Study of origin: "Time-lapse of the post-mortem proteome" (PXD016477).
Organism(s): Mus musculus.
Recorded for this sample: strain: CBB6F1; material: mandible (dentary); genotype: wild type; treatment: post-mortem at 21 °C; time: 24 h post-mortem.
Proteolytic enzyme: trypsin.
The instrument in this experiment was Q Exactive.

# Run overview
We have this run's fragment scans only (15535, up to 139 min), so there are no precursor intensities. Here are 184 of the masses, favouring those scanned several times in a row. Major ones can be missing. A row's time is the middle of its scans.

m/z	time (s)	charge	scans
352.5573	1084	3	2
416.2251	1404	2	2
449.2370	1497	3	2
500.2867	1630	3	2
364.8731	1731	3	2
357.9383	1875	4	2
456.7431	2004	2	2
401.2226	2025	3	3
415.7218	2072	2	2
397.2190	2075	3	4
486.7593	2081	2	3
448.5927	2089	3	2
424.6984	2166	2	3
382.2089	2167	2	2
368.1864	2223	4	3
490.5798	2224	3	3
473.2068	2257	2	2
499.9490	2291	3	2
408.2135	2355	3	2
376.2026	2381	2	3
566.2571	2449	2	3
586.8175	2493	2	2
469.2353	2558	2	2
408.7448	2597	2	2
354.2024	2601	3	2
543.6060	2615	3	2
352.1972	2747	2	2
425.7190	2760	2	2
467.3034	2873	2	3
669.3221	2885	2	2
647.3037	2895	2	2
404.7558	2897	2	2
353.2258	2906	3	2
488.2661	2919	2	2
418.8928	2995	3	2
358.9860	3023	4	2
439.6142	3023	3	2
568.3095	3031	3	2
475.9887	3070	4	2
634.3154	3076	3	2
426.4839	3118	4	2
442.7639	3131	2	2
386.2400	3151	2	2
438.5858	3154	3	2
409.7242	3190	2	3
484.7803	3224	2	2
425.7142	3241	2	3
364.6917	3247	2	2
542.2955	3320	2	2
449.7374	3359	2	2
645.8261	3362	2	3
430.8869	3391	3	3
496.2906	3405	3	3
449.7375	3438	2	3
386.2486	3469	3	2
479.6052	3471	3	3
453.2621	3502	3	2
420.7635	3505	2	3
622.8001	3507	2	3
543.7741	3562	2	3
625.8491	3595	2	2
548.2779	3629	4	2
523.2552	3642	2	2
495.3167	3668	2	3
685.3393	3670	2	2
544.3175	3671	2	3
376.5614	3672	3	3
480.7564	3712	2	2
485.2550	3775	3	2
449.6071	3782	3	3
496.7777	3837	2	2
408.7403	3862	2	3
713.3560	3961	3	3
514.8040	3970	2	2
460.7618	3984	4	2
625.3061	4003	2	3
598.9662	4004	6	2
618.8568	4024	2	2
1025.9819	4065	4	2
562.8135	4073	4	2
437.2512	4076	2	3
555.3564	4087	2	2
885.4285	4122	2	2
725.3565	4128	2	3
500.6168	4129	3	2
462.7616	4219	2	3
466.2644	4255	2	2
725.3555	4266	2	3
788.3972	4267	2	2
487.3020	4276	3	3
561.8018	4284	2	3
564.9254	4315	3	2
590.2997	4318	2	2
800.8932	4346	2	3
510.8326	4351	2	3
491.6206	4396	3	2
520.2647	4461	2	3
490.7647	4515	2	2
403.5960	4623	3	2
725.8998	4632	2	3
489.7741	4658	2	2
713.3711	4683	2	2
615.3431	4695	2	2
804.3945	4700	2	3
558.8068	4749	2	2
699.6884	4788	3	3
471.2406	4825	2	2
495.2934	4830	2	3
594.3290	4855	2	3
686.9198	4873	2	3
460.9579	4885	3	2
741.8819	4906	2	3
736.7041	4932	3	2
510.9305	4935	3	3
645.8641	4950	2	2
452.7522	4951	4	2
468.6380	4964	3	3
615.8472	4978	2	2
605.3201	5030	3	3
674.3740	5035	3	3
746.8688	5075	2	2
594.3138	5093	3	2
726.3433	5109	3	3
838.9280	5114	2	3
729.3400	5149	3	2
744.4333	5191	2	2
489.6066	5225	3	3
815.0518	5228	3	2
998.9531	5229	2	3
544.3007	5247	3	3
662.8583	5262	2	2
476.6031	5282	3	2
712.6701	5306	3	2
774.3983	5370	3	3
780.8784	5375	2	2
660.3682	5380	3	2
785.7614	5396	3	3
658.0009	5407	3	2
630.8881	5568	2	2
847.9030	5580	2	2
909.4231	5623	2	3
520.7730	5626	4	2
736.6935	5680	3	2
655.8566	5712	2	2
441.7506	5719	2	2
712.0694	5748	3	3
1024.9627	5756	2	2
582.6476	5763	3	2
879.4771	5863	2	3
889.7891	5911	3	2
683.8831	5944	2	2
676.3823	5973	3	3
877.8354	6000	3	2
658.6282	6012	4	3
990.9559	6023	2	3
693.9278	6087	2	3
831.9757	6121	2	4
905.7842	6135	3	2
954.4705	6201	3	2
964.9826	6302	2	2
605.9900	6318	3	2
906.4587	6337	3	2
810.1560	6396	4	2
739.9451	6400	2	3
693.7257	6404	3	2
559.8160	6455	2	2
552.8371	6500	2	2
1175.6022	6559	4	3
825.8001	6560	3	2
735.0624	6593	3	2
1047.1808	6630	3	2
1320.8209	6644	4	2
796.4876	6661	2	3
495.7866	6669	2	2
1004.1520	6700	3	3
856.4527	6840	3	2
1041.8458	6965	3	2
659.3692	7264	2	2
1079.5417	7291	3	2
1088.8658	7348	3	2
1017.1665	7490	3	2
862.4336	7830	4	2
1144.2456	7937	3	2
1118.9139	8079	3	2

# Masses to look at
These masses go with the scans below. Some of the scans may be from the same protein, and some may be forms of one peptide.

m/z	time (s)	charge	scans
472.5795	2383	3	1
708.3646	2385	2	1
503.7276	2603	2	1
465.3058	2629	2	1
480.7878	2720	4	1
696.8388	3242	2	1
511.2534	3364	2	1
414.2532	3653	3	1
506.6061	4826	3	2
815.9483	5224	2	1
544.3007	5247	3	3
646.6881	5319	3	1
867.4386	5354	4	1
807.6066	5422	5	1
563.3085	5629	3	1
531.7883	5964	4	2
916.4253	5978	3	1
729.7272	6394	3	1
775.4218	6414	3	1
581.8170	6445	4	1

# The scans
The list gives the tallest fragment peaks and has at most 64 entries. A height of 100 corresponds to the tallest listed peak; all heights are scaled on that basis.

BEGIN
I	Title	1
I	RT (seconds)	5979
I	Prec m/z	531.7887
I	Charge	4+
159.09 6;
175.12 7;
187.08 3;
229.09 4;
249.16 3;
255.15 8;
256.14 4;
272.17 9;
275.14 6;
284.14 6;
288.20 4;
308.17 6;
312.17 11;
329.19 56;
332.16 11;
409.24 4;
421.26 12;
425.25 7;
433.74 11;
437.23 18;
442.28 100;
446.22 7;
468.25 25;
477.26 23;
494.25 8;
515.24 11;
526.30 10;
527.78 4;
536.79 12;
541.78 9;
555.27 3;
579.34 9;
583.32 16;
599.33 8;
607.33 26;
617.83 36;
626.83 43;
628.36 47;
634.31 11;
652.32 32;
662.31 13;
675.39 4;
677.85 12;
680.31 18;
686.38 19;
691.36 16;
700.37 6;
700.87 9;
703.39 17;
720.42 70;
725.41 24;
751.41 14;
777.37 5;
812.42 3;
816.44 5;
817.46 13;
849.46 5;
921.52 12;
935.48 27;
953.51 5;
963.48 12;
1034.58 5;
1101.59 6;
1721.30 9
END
Interpreted peaks:
442.28: y4
720.42: b6
329.19: y3
628.36: y5
626.83: b11²⁺
617.83: b11-H2O²⁺
607.33: b5
725.41: y6
437.23: b3
691.36: b12-H2O²⁺
583.32: b10²⁺
817.46: b7
421.26: int. LHGL
332.16: int. SFP
312.17: y3-NH3
526.30: b9²⁺
700.87: b12²⁺ M+1
272.17: y2
579.34: a5
494.25: b4
255.15: y2-NH3
175.12: y1
425.25: y4-NH3
446.22: int. PPHN
700.37: b12²⁺
284.14: int. PW
308.17: int. LHG
159.09: Imm-W
409.24: b7²⁺
256.14: int. PW-CO
Assignment: WLHGLLPPHNSFPWIGPR 99%

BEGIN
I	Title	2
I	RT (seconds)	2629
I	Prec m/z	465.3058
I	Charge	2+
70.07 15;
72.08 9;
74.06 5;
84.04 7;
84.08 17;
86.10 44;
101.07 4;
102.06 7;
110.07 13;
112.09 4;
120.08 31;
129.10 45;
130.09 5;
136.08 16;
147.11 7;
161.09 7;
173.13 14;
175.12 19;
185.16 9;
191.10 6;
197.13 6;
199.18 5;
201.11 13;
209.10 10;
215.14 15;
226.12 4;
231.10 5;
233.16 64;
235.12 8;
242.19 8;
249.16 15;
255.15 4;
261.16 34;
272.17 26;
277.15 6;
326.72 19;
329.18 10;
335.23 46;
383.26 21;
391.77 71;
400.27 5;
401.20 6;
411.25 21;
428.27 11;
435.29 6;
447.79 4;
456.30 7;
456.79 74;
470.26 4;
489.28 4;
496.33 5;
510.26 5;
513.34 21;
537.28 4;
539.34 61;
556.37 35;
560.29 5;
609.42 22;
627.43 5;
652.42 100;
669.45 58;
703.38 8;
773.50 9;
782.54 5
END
Interpreted peaks:
652.42: y5-NH3
456.79: prec-NH3²⁺
391.77: y6²⁺
233.16: a2
539.34: y4-NH3
669.45: y5
335.23: y5²⁺
86.10: Imm-L/I
556.37: y4
261.16: b2
120.08: Imm-F
272.17: y2
411.25: y3-NH3
383.26: y6-NH3²⁺
175.12: y1
326.72: y5-NH3²⁺
84.08: Imm-K-NH3
70.07: Imm-P
428.27: y3
242.19: int. LK
456.30: prec-H2O²⁺
782.54: y6
112.09: Imm-R-NH3
255.15: y2-NH3
Assignment: FLLKRPR 99%

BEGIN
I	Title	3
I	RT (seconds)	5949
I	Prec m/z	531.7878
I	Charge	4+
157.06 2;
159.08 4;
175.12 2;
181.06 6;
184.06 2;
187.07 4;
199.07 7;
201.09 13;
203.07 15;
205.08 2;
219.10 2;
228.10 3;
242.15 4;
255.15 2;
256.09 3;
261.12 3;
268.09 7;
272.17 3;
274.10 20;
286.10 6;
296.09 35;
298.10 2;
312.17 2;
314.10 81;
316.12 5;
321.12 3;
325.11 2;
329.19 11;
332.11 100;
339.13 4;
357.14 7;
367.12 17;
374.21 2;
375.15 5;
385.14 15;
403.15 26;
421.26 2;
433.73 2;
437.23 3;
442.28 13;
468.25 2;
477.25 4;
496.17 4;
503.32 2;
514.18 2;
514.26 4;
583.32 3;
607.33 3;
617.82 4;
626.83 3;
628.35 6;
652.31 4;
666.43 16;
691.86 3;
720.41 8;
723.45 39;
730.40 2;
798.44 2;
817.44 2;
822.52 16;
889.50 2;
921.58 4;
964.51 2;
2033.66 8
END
Same precursor as scan 1. Recurring here: scan 1's b6, b10²⁺, b11²⁺, y1, y2, y3, y4 and y5.
Interpreted peaks:
442.28: y4
329.19: y3
720.41: b6
628.35: y5
617.82: b11-H2O²⁺
626.83: b11²⁺
607.33: b5
691.86: b12-NH3²⁺
437.23: b3
583.32: b10²⁺
272.17: y2
255.15: y2-NH3
175.12: y1
312.17: y3-NH3
Assignment: WLHGLLPPHNSFPWIGPR 90%

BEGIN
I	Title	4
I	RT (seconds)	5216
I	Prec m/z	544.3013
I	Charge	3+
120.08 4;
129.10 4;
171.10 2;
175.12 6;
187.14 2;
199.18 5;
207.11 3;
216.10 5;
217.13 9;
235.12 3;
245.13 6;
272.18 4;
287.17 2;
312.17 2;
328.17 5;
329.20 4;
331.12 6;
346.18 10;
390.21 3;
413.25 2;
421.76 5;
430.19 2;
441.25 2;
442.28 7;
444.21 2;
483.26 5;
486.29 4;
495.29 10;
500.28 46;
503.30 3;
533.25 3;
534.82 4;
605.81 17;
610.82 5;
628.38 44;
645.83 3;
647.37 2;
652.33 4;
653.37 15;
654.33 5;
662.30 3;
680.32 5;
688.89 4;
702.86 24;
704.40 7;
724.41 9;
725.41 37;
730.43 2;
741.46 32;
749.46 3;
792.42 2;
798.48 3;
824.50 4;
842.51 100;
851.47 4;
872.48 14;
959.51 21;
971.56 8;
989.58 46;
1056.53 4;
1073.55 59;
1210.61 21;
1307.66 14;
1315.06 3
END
Relative to scan 3, this peptide measures about 493.24 Da lighter. Recurring here: scan 3's y1, y2, y3 and y4.
Interpreted peaks:
1073.55: y9
725.41: y6
702.86: y12²⁺
959.51: y8
1210.61: y10
605.81: y10²⁺
1307.66: y11
872.48: y7
442.28: y4
175.12: y1
654.33: y11²⁺
199.18: a2
1056.53: y9-NH3
329.20: y3
120.08: Imm-F
272.18: y2
533.25: int. PPHNS
645.83: y11-NH3²⁺
312.17: y3-NH3
Assignment: LLPPHNSFPWIGPR 99%

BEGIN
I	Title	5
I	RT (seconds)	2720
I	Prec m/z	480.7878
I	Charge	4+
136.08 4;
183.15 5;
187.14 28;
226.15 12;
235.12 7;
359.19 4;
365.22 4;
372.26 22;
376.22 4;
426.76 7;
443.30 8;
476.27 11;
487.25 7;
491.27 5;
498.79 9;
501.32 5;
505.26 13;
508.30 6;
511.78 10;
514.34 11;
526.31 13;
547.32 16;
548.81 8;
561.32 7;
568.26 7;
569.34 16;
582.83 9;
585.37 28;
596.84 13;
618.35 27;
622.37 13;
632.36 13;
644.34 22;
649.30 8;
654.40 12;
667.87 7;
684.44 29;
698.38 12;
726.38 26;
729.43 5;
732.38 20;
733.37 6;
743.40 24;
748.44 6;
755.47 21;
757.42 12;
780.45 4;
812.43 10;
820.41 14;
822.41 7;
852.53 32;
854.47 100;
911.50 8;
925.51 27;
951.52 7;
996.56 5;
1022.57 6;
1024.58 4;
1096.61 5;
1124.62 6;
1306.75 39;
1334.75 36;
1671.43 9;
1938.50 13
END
Interpreted peaks:
852.53: y9
684.44: y7
585.37: y6
187.14: a2
726.38: int. PITREE
372.26: y3
755.47: y8
569.34: y16³⁺
514.34: y5
443.30: y4
426.76: y9²⁺
748.44: y14²⁺
Assignment: TIPITREEKPAVAAAPKK 99%

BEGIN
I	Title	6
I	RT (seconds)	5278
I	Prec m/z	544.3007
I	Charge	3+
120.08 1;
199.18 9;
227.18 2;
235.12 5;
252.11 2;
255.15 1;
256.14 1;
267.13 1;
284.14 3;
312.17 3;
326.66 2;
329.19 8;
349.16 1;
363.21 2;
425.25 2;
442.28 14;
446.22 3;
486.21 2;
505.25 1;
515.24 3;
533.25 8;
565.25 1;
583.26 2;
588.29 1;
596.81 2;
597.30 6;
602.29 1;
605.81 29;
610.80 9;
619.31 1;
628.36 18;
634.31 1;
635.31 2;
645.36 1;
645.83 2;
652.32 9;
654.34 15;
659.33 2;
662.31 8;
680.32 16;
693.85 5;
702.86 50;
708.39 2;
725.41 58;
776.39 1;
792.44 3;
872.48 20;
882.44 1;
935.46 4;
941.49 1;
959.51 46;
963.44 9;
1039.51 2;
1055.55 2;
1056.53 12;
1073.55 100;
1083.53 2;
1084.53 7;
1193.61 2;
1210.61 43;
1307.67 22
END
Same precursor as scan 4. The peaks in common include that scan's y7, y8, y9, y10, y10²⁺, y11, y11²⁺ and y12²⁺.
Interpreted peaks:
1073.55: y9
725.41: y6
702.86: y12²⁺
959.51: y8
1210.61: y10
605.81: y10²⁺
1307.67: y11
872.48: y7
628.36: y5
680.32: int. PPHNSF
654.34: y11²⁺
442.28: y4
1056.53: y9-NH3
199.18: a2
329.19: y3
533.25: int. PPHNS
597.30: y10-NH3²⁺
693.85: y12-H2O²⁺
235.12: int. PH
446.22: int. PPHN
312.17: y3-NH3
284.14: int. PW
1055.55: y9-H2O
708.39: y6-NH3
645.83: y11-NH3²⁺
252.11: int. HN
363.21: y6²⁺
425.25: y4-NH3
583.26: int. PHNSF
227.18: b2
596.81: y10-H2O²⁺
486.21: int. HNSF
255.15: y2-NH3
120.08: Imm-F
941.49: y8-H2O
349.16: int. PHN
256.14: int. PW-CO
Assignment: LLPPHNSFPWIGPR 99%

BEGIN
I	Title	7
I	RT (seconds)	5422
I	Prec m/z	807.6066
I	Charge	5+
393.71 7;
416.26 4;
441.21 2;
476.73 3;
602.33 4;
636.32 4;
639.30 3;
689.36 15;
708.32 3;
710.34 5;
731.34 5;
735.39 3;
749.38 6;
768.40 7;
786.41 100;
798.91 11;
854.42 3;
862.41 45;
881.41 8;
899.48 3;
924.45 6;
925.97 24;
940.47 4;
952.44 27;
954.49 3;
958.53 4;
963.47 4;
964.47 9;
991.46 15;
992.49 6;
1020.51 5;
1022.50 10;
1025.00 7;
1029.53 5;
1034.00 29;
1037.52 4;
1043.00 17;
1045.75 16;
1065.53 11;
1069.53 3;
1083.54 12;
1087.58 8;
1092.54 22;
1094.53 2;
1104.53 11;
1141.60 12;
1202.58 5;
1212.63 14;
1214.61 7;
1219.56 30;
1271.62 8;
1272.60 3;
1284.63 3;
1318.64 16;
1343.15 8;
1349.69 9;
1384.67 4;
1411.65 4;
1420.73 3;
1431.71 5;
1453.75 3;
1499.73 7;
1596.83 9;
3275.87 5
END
Interpreted peaks:
786.41: y7
1034.00: b18-H2O²⁺
925.97: y17²⁺
1092.54: b19²⁺
1043.00: b18²⁺
689.36: y6
1212.63: y12
1141.60: y11
1083.54: b29³⁺
798.91: b13²⁺
1349.69: y13
1596.83: b13
1343.15: b23²⁺
393.71: y7²⁺
1214.61: b21²⁺
768.40: y7-H2O
992.49: b17²⁺
749.38: b12²⁺
710.34: int. PFWAHA
731.34: b5
1384.67: b11
602.33: y5
416.26: y3
1420.73: y14
639.30: int. PFWAH
854.42: b14-NH3²⁺
Assignment: FEYKYSFKGPHLVQSDGTVPFWAHAGNAIPSADQIR 90%

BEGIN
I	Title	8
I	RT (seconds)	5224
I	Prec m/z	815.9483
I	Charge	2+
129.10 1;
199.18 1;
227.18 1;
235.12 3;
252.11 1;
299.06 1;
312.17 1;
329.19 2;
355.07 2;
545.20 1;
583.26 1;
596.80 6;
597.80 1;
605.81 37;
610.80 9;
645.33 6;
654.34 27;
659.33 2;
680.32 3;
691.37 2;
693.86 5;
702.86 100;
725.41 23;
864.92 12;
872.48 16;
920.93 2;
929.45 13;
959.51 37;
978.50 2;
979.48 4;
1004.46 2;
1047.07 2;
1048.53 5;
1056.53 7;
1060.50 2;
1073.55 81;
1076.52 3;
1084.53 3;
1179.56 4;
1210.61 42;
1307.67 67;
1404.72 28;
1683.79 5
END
Same neutral mass as scan 4, at another charge and at about the same time. Recurring here: that scan's y7, y8, y9, y10, y10²⁺, y11, y11²⁺ and y12²⁺.
Interpreted peaks:
702.86: y12²⁺
1073.55: y9
1307.67: y11
1210.61: y10
605.81: y10²⁺
959.51: y8
1404.72: y12
654.34: y11²⁺
725.41: y6
872.48: y7
1056.53: y9-NH3
596.80: y10-H2O²⁺
645.33: y11-H2O²⁺
693.86: y12-H2O²⁺
235.12: int. PH
680.32: int. PPHNSF
329.19: y3
252.11: int. HN
583.26: int. PHNSF
312.17: y3-NH3
199.18: a2
227.18: b2
Assignment: LLPPHNSFPWIGPR 99%

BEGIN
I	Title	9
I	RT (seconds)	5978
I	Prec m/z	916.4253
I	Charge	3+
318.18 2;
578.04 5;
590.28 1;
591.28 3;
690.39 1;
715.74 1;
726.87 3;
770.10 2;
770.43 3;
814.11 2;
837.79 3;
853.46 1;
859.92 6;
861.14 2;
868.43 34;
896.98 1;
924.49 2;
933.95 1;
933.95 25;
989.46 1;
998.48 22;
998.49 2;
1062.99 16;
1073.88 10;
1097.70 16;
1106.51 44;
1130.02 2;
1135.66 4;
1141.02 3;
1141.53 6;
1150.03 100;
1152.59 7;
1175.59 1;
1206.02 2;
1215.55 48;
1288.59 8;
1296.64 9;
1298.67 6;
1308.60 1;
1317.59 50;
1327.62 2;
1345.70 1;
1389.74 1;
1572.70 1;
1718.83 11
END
Interpreted peaks:
1150.03: y21²⁺
1317.59: y24²⁺
1215.55: y22²⁺
1106.51: y20²⁺
868.43: y16²⁺
933.95: y17²⁺
998.48: y18²⁺
1062.99: y19²⁺
1718.83: y16-NH3
1296.64: y12
1152.59: y10
859.92: y16-NH3²⁺
1141.53: y21-H2O²⁺ M+1
726.87: y13²⁺
1141.02: y21-H2O²⁺
924.49: y8
318.18: b3
989.46: y18-H2O²⁺
853.46: y7
690.39: y6
1308.60: y24-H2O²⁺
Assignment: IGFMSSEEMPGERGSPMAYGTLFPR 99%

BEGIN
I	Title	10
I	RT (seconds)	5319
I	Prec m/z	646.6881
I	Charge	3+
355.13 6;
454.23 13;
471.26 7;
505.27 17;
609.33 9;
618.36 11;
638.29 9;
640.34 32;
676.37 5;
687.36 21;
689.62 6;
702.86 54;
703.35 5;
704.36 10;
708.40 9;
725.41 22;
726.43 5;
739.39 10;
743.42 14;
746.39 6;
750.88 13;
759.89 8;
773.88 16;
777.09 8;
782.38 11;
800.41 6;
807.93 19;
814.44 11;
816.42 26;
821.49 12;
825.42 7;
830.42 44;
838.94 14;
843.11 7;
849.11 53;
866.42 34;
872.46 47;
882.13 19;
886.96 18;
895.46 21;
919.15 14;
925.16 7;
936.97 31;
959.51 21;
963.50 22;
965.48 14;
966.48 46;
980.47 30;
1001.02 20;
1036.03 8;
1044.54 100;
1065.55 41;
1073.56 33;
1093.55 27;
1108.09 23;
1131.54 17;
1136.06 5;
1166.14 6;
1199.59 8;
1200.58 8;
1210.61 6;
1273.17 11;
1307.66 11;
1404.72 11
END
Compared with scan 4, this peptide measures about 307.16 Da heavier. Recurring here: that scan's y6, y7, y8, y9, y10, y11 and y12²⁺.
Interpreted peaks:
702.86: y12²⁺
872.46: y7
1073.56: y9
725.41: y6
959.51: y8
750.88: y13-NH3²⁺
1307.66: y11
1404.72: y12
825.42: b15-NH3²⁺
471.26: y8-H2O²⁺
1210.61: y10
Assignment: LHGLLPPHNSFPWIGPR 85%; or something else 15%

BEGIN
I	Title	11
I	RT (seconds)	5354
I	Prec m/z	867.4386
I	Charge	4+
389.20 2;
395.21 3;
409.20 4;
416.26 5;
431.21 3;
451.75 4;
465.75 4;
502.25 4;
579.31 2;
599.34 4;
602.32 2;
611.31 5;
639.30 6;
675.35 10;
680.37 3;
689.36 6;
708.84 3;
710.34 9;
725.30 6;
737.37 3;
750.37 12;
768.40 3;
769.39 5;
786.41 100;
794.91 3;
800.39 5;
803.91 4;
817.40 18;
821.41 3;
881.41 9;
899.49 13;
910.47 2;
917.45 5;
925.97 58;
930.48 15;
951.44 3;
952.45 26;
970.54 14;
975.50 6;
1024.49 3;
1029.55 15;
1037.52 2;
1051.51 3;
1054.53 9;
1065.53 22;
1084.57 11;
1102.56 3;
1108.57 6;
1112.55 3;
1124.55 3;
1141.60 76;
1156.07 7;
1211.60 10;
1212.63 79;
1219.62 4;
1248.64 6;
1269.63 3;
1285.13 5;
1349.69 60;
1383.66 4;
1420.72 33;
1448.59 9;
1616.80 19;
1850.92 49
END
Against scan 7, the neutral mass is about 567.27 Da lighter. Recurring here: that scan's y5, y6, y7, y11, y12, y13, y14 and y17²⁺. Shifted by that mass, divided by the ion's charge: that scan's b11 to 817.40 (b7 here), b12²⁺ to 465.75 (b8²⁺ here), b13 to 1029.55 (b9 here), b17²⁺ to 708.84 (b13²⁺ here).
Interpreted peaks:
786.41: y7
1212.63: y12
1141.60: y11
1349.69: y13
925.97: y17²⁺
1850.92: y17
1420.72: y14
1616.80: b15
817.40: b7
930.48: b8
1029.55: b9
970.54: y9
899.49: y8
750.37: b14-H2O²⁺
1084.57: y10
675.35: y13²⁺
710.34: int. PFWAHA
1054.53: y20²⁺
639.30: int. PFWAH
975.50: y18²⁺
689.36: y6
769.39: y7-NH3
416.26: y3
800.39: b15-NH3²⁺
917.45: y17-NH3²⁺
502.25: int. PFWA
465.75: b8²⁺
409.20: b7²⁺
803.91: y15²⁺
794.91: y15-H2O²⁺
708.84: b13²⁺
1124.55: y11-NH3
768.40: y7-H2O
431.21: int. PFW
602.32: y5
579.31: b10²⁺
Assignment: YSFKGPHLVQSDGTVPFWAHAGNAIPSADQIR 99%

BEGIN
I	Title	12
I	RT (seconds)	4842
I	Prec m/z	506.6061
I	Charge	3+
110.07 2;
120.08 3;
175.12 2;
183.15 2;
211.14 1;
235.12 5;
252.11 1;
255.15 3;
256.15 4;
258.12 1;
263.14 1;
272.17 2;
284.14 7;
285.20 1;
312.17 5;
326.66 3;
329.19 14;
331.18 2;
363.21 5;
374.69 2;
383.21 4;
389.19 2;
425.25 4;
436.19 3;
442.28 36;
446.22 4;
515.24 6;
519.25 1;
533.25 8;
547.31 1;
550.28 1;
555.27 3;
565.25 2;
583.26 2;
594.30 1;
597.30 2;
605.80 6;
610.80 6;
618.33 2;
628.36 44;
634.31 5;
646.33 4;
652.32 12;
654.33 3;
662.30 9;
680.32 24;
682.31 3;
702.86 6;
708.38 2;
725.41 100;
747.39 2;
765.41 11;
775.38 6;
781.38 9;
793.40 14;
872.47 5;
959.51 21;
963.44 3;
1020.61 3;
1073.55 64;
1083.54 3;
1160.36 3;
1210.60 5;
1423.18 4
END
Relative to scan 6, the neutral mass is about 113.08 Da lighter. Recurring here: that scan's y6²⁺, y7, y8, y9, y10, y10²⁺, y11²⁺ and y12²⁺.
Interpreted peaks:
725.41: y6
1073.55: y9
628.36: y5
442.28: y4
680.32: int. PPHNSF
959.51: y8
329.19: y3
793.40: b7
533.25: int. PPHNS
284.14: int. PW
775.38: b7-H2O
605.80: y10²⁺
702.86: y12²⁺
363.21: y6²⁺
235.12: int. PH
872.47: y7
312.17: y3-NH3
1210.60: y10
425.25: y4-NH3
446.22: int. PPHN
646.33: b6
256.15: int. PW-CO
436.19: int. PHNS
120.08: Imm-F
654.33: y11²⁺
255.15: y2-NH3
183.15: a2
597.30: y10-NH3²⁺
708.38: y6-NH3
272.17: y2
583.26: int. PHNSF
175.12: y1
110.07: Imm-H
211.14: b2
252.11: int. HN
Assignment: LPPHNSFPWIGPR 99%

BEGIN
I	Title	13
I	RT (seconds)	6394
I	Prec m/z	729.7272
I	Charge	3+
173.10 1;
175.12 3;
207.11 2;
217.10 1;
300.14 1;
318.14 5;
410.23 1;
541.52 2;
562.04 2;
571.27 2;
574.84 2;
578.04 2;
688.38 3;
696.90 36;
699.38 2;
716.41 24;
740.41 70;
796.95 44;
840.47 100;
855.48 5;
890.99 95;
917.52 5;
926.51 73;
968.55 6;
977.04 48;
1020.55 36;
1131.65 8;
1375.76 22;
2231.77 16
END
Interpreted peaks:
840.47: y14²⁺
890.99: y15²⁺
926.51: y16²⁺
740.41: y12²⁺
977.04: y17²⁺
796.95: y13²⁺
696.90: y11²⁺
1020.55: y18²⁺
716.41: y6
1375.76: y11-NH3
1131.65: y9-NH3
855.48: y7-NH3
917.52: y16-H2O²⁺
318.14: b3-H2O
688.38: y11-NH3²⁺
175.12: y1
699.38: y6-NH3
574.84: y9²⁺
207.11: a2
217.10: b2-H2O
Assignment: FSTATSLSPFYLRPPSFLR 99%

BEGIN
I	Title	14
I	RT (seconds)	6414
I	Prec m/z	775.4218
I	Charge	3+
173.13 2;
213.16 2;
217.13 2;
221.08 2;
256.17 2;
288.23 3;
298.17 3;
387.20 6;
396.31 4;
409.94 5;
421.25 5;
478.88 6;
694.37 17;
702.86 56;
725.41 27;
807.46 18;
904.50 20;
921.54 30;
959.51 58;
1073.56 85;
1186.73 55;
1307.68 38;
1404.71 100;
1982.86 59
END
Relative to scan 1, this peptide measures about 200.12 Da heavier. Recurring here: scan 1's y6. Moved by the same mass: that scan's b4 to 694.37 (b6 here), b5 to 807.46 (b7 here).
Interpreted peaks:
1404.71: y12
1073.56: y9
959.51: y8
702.86: y12²⁺
1307.68: y11
725.41: y6
807.46: b7
694.37: b6
387.20: b3
421.25: int. LHGL
173.13: a2
Assignment: SLWLHGLLPPHNSFPWIGPR 90%

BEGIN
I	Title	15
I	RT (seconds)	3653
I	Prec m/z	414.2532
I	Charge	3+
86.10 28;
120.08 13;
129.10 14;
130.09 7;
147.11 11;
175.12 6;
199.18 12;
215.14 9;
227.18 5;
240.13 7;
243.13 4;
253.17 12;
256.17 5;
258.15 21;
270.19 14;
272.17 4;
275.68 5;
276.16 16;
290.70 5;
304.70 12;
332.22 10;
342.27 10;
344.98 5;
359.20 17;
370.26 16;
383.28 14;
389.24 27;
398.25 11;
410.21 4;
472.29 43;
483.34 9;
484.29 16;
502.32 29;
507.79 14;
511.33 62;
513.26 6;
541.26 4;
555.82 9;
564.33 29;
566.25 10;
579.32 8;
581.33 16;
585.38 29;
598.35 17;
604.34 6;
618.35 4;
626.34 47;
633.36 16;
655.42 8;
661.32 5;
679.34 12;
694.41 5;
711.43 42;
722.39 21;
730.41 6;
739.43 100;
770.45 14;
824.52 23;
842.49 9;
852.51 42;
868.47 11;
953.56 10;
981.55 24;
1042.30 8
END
Interpreted peaks:
739.43: b7
511.33: b5
852.51: b8
711.43: a7
502.32: y4
86.10: Imm-L/I
389.24: y3
824.52: a8
722.39: b7-NH3
258.15: y2-H2O
276.16: y2
270.19: b2
129.10: y1-H2O
304.70: b6²⁺
199.18: int. LL-CO
253.17: b2-NH3
147.11: y1
398.25: b4
483.34: a5
215.14: int. LE-CO
130.09: y1-NH3
730.41: y6
227.18: int. LL
256.17: b5²⁺
243.13: int. LE
Assignment: RLAGIPMLLEK 99%

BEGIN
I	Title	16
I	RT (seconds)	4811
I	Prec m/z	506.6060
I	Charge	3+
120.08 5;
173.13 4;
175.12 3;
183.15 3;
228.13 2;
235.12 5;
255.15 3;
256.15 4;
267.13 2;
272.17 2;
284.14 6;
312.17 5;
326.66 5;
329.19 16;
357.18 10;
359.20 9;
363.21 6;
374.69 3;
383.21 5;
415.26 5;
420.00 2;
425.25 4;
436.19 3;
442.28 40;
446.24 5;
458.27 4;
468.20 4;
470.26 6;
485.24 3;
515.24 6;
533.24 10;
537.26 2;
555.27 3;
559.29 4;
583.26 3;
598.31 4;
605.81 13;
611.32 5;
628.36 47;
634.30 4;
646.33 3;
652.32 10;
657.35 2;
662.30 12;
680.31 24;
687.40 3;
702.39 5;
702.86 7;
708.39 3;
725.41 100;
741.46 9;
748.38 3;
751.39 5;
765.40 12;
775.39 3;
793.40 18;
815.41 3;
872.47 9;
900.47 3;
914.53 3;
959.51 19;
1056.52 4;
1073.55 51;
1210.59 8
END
The same precursor as scan 12. Recurring here: that scan's y4, y5, y6, y6²⁺, y8, y9, y10²⁺ and y12²⁺.
Interpreted peaks:
725.41: y6
1073.55: y9
628.36: y5
442.28: y4
680.31: int. PPHNSF
959.51: y8
793.40: b7
329.19: y3
605.81: y10²⁺
702.86: y12²⁺
284.14: int. PW
363.21: y6²⁺
235.12: int. PH
120.08: Imm-F
312.17: y3-NH3
425.25: y4-NH3
256.15: int. PW-CO
1056.52: y9-NH3
175.12: y1
708.39: y6-NH3
183.15: a2
646.33: b6
255.15: y2-NH3
436.19: int. PHNS
583.26: int. PHNSF
775.39: b7-H2O
272.17: y2
Assignment: LPPHNSFPWIGPR 99%

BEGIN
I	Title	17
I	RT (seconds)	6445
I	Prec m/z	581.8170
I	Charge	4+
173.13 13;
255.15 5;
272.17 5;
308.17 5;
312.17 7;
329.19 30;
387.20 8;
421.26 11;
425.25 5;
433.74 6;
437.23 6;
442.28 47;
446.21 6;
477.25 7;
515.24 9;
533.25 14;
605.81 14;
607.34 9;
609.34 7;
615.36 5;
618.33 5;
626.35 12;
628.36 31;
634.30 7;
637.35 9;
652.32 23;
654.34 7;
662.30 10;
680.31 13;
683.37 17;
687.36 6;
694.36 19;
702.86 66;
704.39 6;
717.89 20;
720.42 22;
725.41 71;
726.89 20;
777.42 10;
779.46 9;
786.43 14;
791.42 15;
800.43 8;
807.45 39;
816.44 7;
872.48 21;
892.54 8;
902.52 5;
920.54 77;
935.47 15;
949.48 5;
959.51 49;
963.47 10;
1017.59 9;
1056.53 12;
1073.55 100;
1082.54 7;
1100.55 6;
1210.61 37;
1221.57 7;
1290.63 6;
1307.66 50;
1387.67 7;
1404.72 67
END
The same neutral mass as scan 14, in a different charge state. Recurring here: scan 14's b6, b7, y6, y8, y9, y11, y12 and y12²⁺.
Interpreted peaks:
1073.55: y9
920.54: b8
725.41: y6
1404.72: y12
702.86: y12²⁺
1307.66: y11
959.51: y8
442.28: y4
807.45: b7
1210.61: y10
628.36: y5
329.19: y3
872.48: y7
726.89: b13²⁺
717.89: b13-H2O²⁺
694.36: b6
683.37: b12²⁺
791.42: b14-H2O²⁺
605.81: y10²⁺
533.25: int. PPHNS
680.31: int. PPHNSF
173.13: a2
1056.53: y9-NH3
421.26: int. LHGL
1017.59: b9
637.35: b5
779.46: a7
387.20: b3
892.54: a8
800.43: b14²⁺
654.34: y11²⁺
312.17: y3-NH3
446.21: int. PPHN
437.23: int. WLH
1290.63: y11-NH3
902.52: b8-H2O
272.17: y2
255.15: y2-NH3
425.25: y4-NH3
308.17: int. LHG
Assignment: SLWLHGLLPPHNSFPWIGPR 99%

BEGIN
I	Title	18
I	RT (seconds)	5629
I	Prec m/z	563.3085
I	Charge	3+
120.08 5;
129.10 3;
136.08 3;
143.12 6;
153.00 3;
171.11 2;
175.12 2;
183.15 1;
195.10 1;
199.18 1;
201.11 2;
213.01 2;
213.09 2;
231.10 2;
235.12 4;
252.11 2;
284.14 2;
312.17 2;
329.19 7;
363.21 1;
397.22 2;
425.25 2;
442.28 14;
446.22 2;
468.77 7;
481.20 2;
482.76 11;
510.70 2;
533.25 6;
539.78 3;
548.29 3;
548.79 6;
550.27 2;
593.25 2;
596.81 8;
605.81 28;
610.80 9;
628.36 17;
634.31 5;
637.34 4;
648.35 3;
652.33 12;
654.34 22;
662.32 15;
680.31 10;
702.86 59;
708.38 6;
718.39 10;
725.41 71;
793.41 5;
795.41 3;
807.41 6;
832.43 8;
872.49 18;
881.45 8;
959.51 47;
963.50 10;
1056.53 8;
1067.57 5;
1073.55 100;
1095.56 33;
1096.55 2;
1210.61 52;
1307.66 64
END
Against scan 4, this peptide measures about 57.02 Da heavier. The peaks in common include scan 4's y7, y8, y9, y10, y10²⁺, y11, y11²⁺ and y12²⁺.
Interpreted peaks:
1073.55: y9
725.41: y6
1307.66: y11
702.86: y12²⁺
1210.61: y10
959.51: y8
605.81: y10²⁺
654.34: y11²⁺
872.49: y7
628.36: y5
442.28: y4
963.50: b9
680.31: int. PPHNSF
596.81: y10-H2O²⁺
1056.53: y9-NH3
329.19: y3
708.38: y6-NH3
533.25: int. PPHNS
143.12: a2
120.08: Imm-F
235.12: int. PH
171.11: b2
312.17: y3-NH3
175.12: y1
425.25: y4-NH3
284.14: int. PW
252.11: int. HN
446.22: int. PPHN
363.21: y6²⁺
Assignment: GLLPPHNSFPWIGPR 99%

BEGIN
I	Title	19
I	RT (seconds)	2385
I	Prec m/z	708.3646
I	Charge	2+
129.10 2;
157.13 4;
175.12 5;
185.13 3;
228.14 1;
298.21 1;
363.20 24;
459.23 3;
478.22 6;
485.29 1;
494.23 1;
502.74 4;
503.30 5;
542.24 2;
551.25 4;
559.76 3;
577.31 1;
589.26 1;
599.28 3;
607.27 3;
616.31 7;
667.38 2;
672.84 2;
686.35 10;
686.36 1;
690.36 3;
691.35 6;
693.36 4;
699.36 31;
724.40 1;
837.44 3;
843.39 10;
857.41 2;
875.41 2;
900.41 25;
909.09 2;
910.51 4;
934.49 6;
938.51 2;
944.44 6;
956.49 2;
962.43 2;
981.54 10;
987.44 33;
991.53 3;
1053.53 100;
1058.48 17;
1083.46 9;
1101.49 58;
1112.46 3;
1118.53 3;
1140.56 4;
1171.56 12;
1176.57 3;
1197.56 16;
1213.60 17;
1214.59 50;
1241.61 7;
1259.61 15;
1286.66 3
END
Interpreted peaks:
1053.53: b10
1101.49: y10-NH3
1214.59: y11-NH3
987.44: y9-NH3
699.36: prec-H2O²⁺
900.41: y8-NH3
363.20: y3
1213.60: y11-H2O
843.39: y7-NH3
1241.61: b12
616.31: y11²⁺
478.22: y4
175.12: y1
157.13: a2
502.74: y9²⁺
551.25: y10-NH3²⁺
1140.56: b11
910.51: a9
185.13: b2
607.27: y5
459.23: y8²⁺
559.76: y10²⁺
1118.53: y10
672.84: y12²⁺
938.51: b9
298.21: b3
494.23: y9-NH3²⁺
589.26: y5-H2O
228.14: int. IN
Assignment: AIINSGPREDSTR 99%

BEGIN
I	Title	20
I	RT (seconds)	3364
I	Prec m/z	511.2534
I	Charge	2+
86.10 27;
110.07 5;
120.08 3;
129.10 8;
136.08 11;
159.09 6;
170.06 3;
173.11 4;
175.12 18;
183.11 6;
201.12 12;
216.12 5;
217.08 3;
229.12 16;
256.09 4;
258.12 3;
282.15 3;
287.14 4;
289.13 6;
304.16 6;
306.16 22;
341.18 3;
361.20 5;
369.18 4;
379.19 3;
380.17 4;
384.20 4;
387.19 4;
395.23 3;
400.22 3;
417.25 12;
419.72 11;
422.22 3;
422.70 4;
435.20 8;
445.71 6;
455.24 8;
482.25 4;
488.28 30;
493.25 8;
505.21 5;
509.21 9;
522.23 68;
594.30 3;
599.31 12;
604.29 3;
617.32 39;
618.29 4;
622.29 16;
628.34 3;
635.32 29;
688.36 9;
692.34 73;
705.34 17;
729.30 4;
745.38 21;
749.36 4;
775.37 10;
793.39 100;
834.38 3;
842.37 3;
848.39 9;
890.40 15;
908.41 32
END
Interpreted peaks:
793.39: y7
692.34: y6
522.23: y4
908.41: y8
635.32: y5
86.10: Imm-L/I
306.16: y2
175.12: y1
229.12: b2
890.40: y8-H2O
201.12: a2
775.37: y7-H2O
435.20: y3
445.71: y8-H2O²⁺
289.13: y2-NH3
505.21: y4-NH3
369.18: b4-H2O
618.29: y5-NH3
387.19: b4
217.08: int. DT
Assignment: IDTGLSEMR 99%

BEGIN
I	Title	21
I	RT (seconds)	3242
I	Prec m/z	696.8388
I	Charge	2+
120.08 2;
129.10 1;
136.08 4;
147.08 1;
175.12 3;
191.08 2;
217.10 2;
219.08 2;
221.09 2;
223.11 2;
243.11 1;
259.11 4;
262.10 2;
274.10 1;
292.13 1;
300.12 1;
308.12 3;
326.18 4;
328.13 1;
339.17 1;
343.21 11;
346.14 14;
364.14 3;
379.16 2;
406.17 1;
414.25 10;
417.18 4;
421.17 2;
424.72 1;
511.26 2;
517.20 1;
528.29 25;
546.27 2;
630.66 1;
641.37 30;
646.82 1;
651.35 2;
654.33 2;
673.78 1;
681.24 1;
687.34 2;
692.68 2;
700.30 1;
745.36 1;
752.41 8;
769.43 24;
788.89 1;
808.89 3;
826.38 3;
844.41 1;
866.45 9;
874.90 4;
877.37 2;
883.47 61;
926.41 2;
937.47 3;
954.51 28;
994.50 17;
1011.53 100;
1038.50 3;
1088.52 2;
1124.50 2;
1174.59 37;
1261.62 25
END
Interpreted peaks:
1011.53: y10
883.47: y8
1174.59: y11
641.37: y6
954.51: y9
528.29: y5
1261.62: y12
769.43: y7
994.50: y10-NH3
343.21: y3
414.25: y4
866.45: y8-NH3
752.41: y7-NH3
136.08: Imm-Y
326.18: y3-NH3
308.12: int. SYG
175.12: y1
511.26: y5-NH3
379.16: int. SYGA
191.08: a2
221.09: int. YG
219.08: b2
406.17: int. YGAN
243.11: int. NQ
292.13: int. YGA
Assignment: MSYGANQLNAPAR 99%

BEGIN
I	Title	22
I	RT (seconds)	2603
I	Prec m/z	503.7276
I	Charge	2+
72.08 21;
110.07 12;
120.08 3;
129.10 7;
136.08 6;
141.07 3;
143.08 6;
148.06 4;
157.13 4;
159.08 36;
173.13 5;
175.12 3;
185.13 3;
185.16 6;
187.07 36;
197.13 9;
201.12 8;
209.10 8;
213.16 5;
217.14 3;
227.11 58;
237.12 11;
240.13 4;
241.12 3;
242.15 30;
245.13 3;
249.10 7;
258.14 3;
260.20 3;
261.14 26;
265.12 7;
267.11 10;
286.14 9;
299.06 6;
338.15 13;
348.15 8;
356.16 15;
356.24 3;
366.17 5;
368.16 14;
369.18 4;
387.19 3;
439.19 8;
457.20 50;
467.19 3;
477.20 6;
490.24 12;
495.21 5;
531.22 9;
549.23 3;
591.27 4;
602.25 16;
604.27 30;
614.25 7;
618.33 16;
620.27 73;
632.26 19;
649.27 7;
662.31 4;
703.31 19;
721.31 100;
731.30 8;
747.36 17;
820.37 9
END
Interpreted peaks: nothing assigned
Assignment: no reliable match

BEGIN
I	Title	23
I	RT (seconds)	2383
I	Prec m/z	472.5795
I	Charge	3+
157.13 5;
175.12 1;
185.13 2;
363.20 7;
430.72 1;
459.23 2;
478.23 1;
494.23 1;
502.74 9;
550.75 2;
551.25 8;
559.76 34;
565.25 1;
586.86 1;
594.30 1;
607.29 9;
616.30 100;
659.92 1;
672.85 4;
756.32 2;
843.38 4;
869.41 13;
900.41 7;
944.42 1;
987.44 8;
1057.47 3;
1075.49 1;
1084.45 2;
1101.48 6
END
The same neutral mass as scan 19, in a different charge state and at about the same time. Shared peaks include scan 19's y1, y3, y4, y8²⁺, y9²⁺, y10²⁺, y11²⁺ and y12²⁺.
Interpreted peaks:
616.30: y11²⁺
559.76: y10²⁺
502.74: y9²⁺
987.44: y9-NH3
551.25: y10-NH3²⁺
900.41: y8-NH3
363.20: y3
157.13: a2
672.85: y12²⁺
459.23: y8²⁺
550.75: y10-H2O²⁺
185.13: b2
494.23: y9-NH3²⁺
175.12: y1
478.23: y4
430.72: y7²⁺
Assignment: AIINSGPREDSTR 99%

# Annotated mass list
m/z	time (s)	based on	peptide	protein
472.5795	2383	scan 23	AIINSGPREDSTR	Rps5
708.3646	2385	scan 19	AIINSGPREDSTR	Rps5
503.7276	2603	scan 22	not assigned	-
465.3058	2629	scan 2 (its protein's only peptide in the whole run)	FLLKRPR	Serpina1c (rests on one peptide)
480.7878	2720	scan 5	TIPITREEKPAVAAAPKK	Cryab
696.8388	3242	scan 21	MSYGANQLNAPAR	Ambn
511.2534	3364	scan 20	IDTGLSEMR	Cryab
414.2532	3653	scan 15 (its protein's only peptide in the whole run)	RLAGIPMLLEK	Ankrd13b (rests on one peptide)
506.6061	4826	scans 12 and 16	LPPHNSFPWIGPR	Ambn
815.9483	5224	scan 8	LLPPHNSFPWIGPR	Ambn
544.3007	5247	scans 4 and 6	LLPPHNSFPWIGPR	Ambn
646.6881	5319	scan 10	LHGLLPPHNSFPWIGPR	Ambn
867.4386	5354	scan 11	YSFKGPHLVQSDGTVPFWAHAGNAIPSADQIR	Lman1
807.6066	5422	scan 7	FEYKYSFKGPHLVQSDGTVPFWAHAGNAIPSADQIR	Lman1
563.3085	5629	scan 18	GLLPPHNSFPWIGPR	Ambn
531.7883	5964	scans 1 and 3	WLHGLLPPHNSFPWIGPR	Ambn
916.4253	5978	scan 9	IGFMSSEEMPGERGSPMAYGTLFPR	Ambn
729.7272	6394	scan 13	FSTATSLSPFYLRPPSFLR	Cryab
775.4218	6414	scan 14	SLWLHGLLPPHNSFPWIGPR	Ambn
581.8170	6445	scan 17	SLWLHGLLPPHNSFPWIGPR	Ambn

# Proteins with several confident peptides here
- Scans 1, 3, 4, 6, 8, 9, 10, 12, 14, 16, 17, 18 and 21: 8 peptides of Ameloblastin (Ambn, O55189). These scans cover residues 78-97 and 209-246 of its 407 residues.
- Scans 5, 13 and 20: 3 peptides of Alpha-crystallin B chain (Cryab, P23927). These scans cover residues 38-56, 61-69 and 158-175 of its 175 residues.
- Scans 7 and 11: 2 peptides of Protein ERGIC-53 (Lman1, Q9D0F3). These scans cover residues 54-89 of its 517 residues.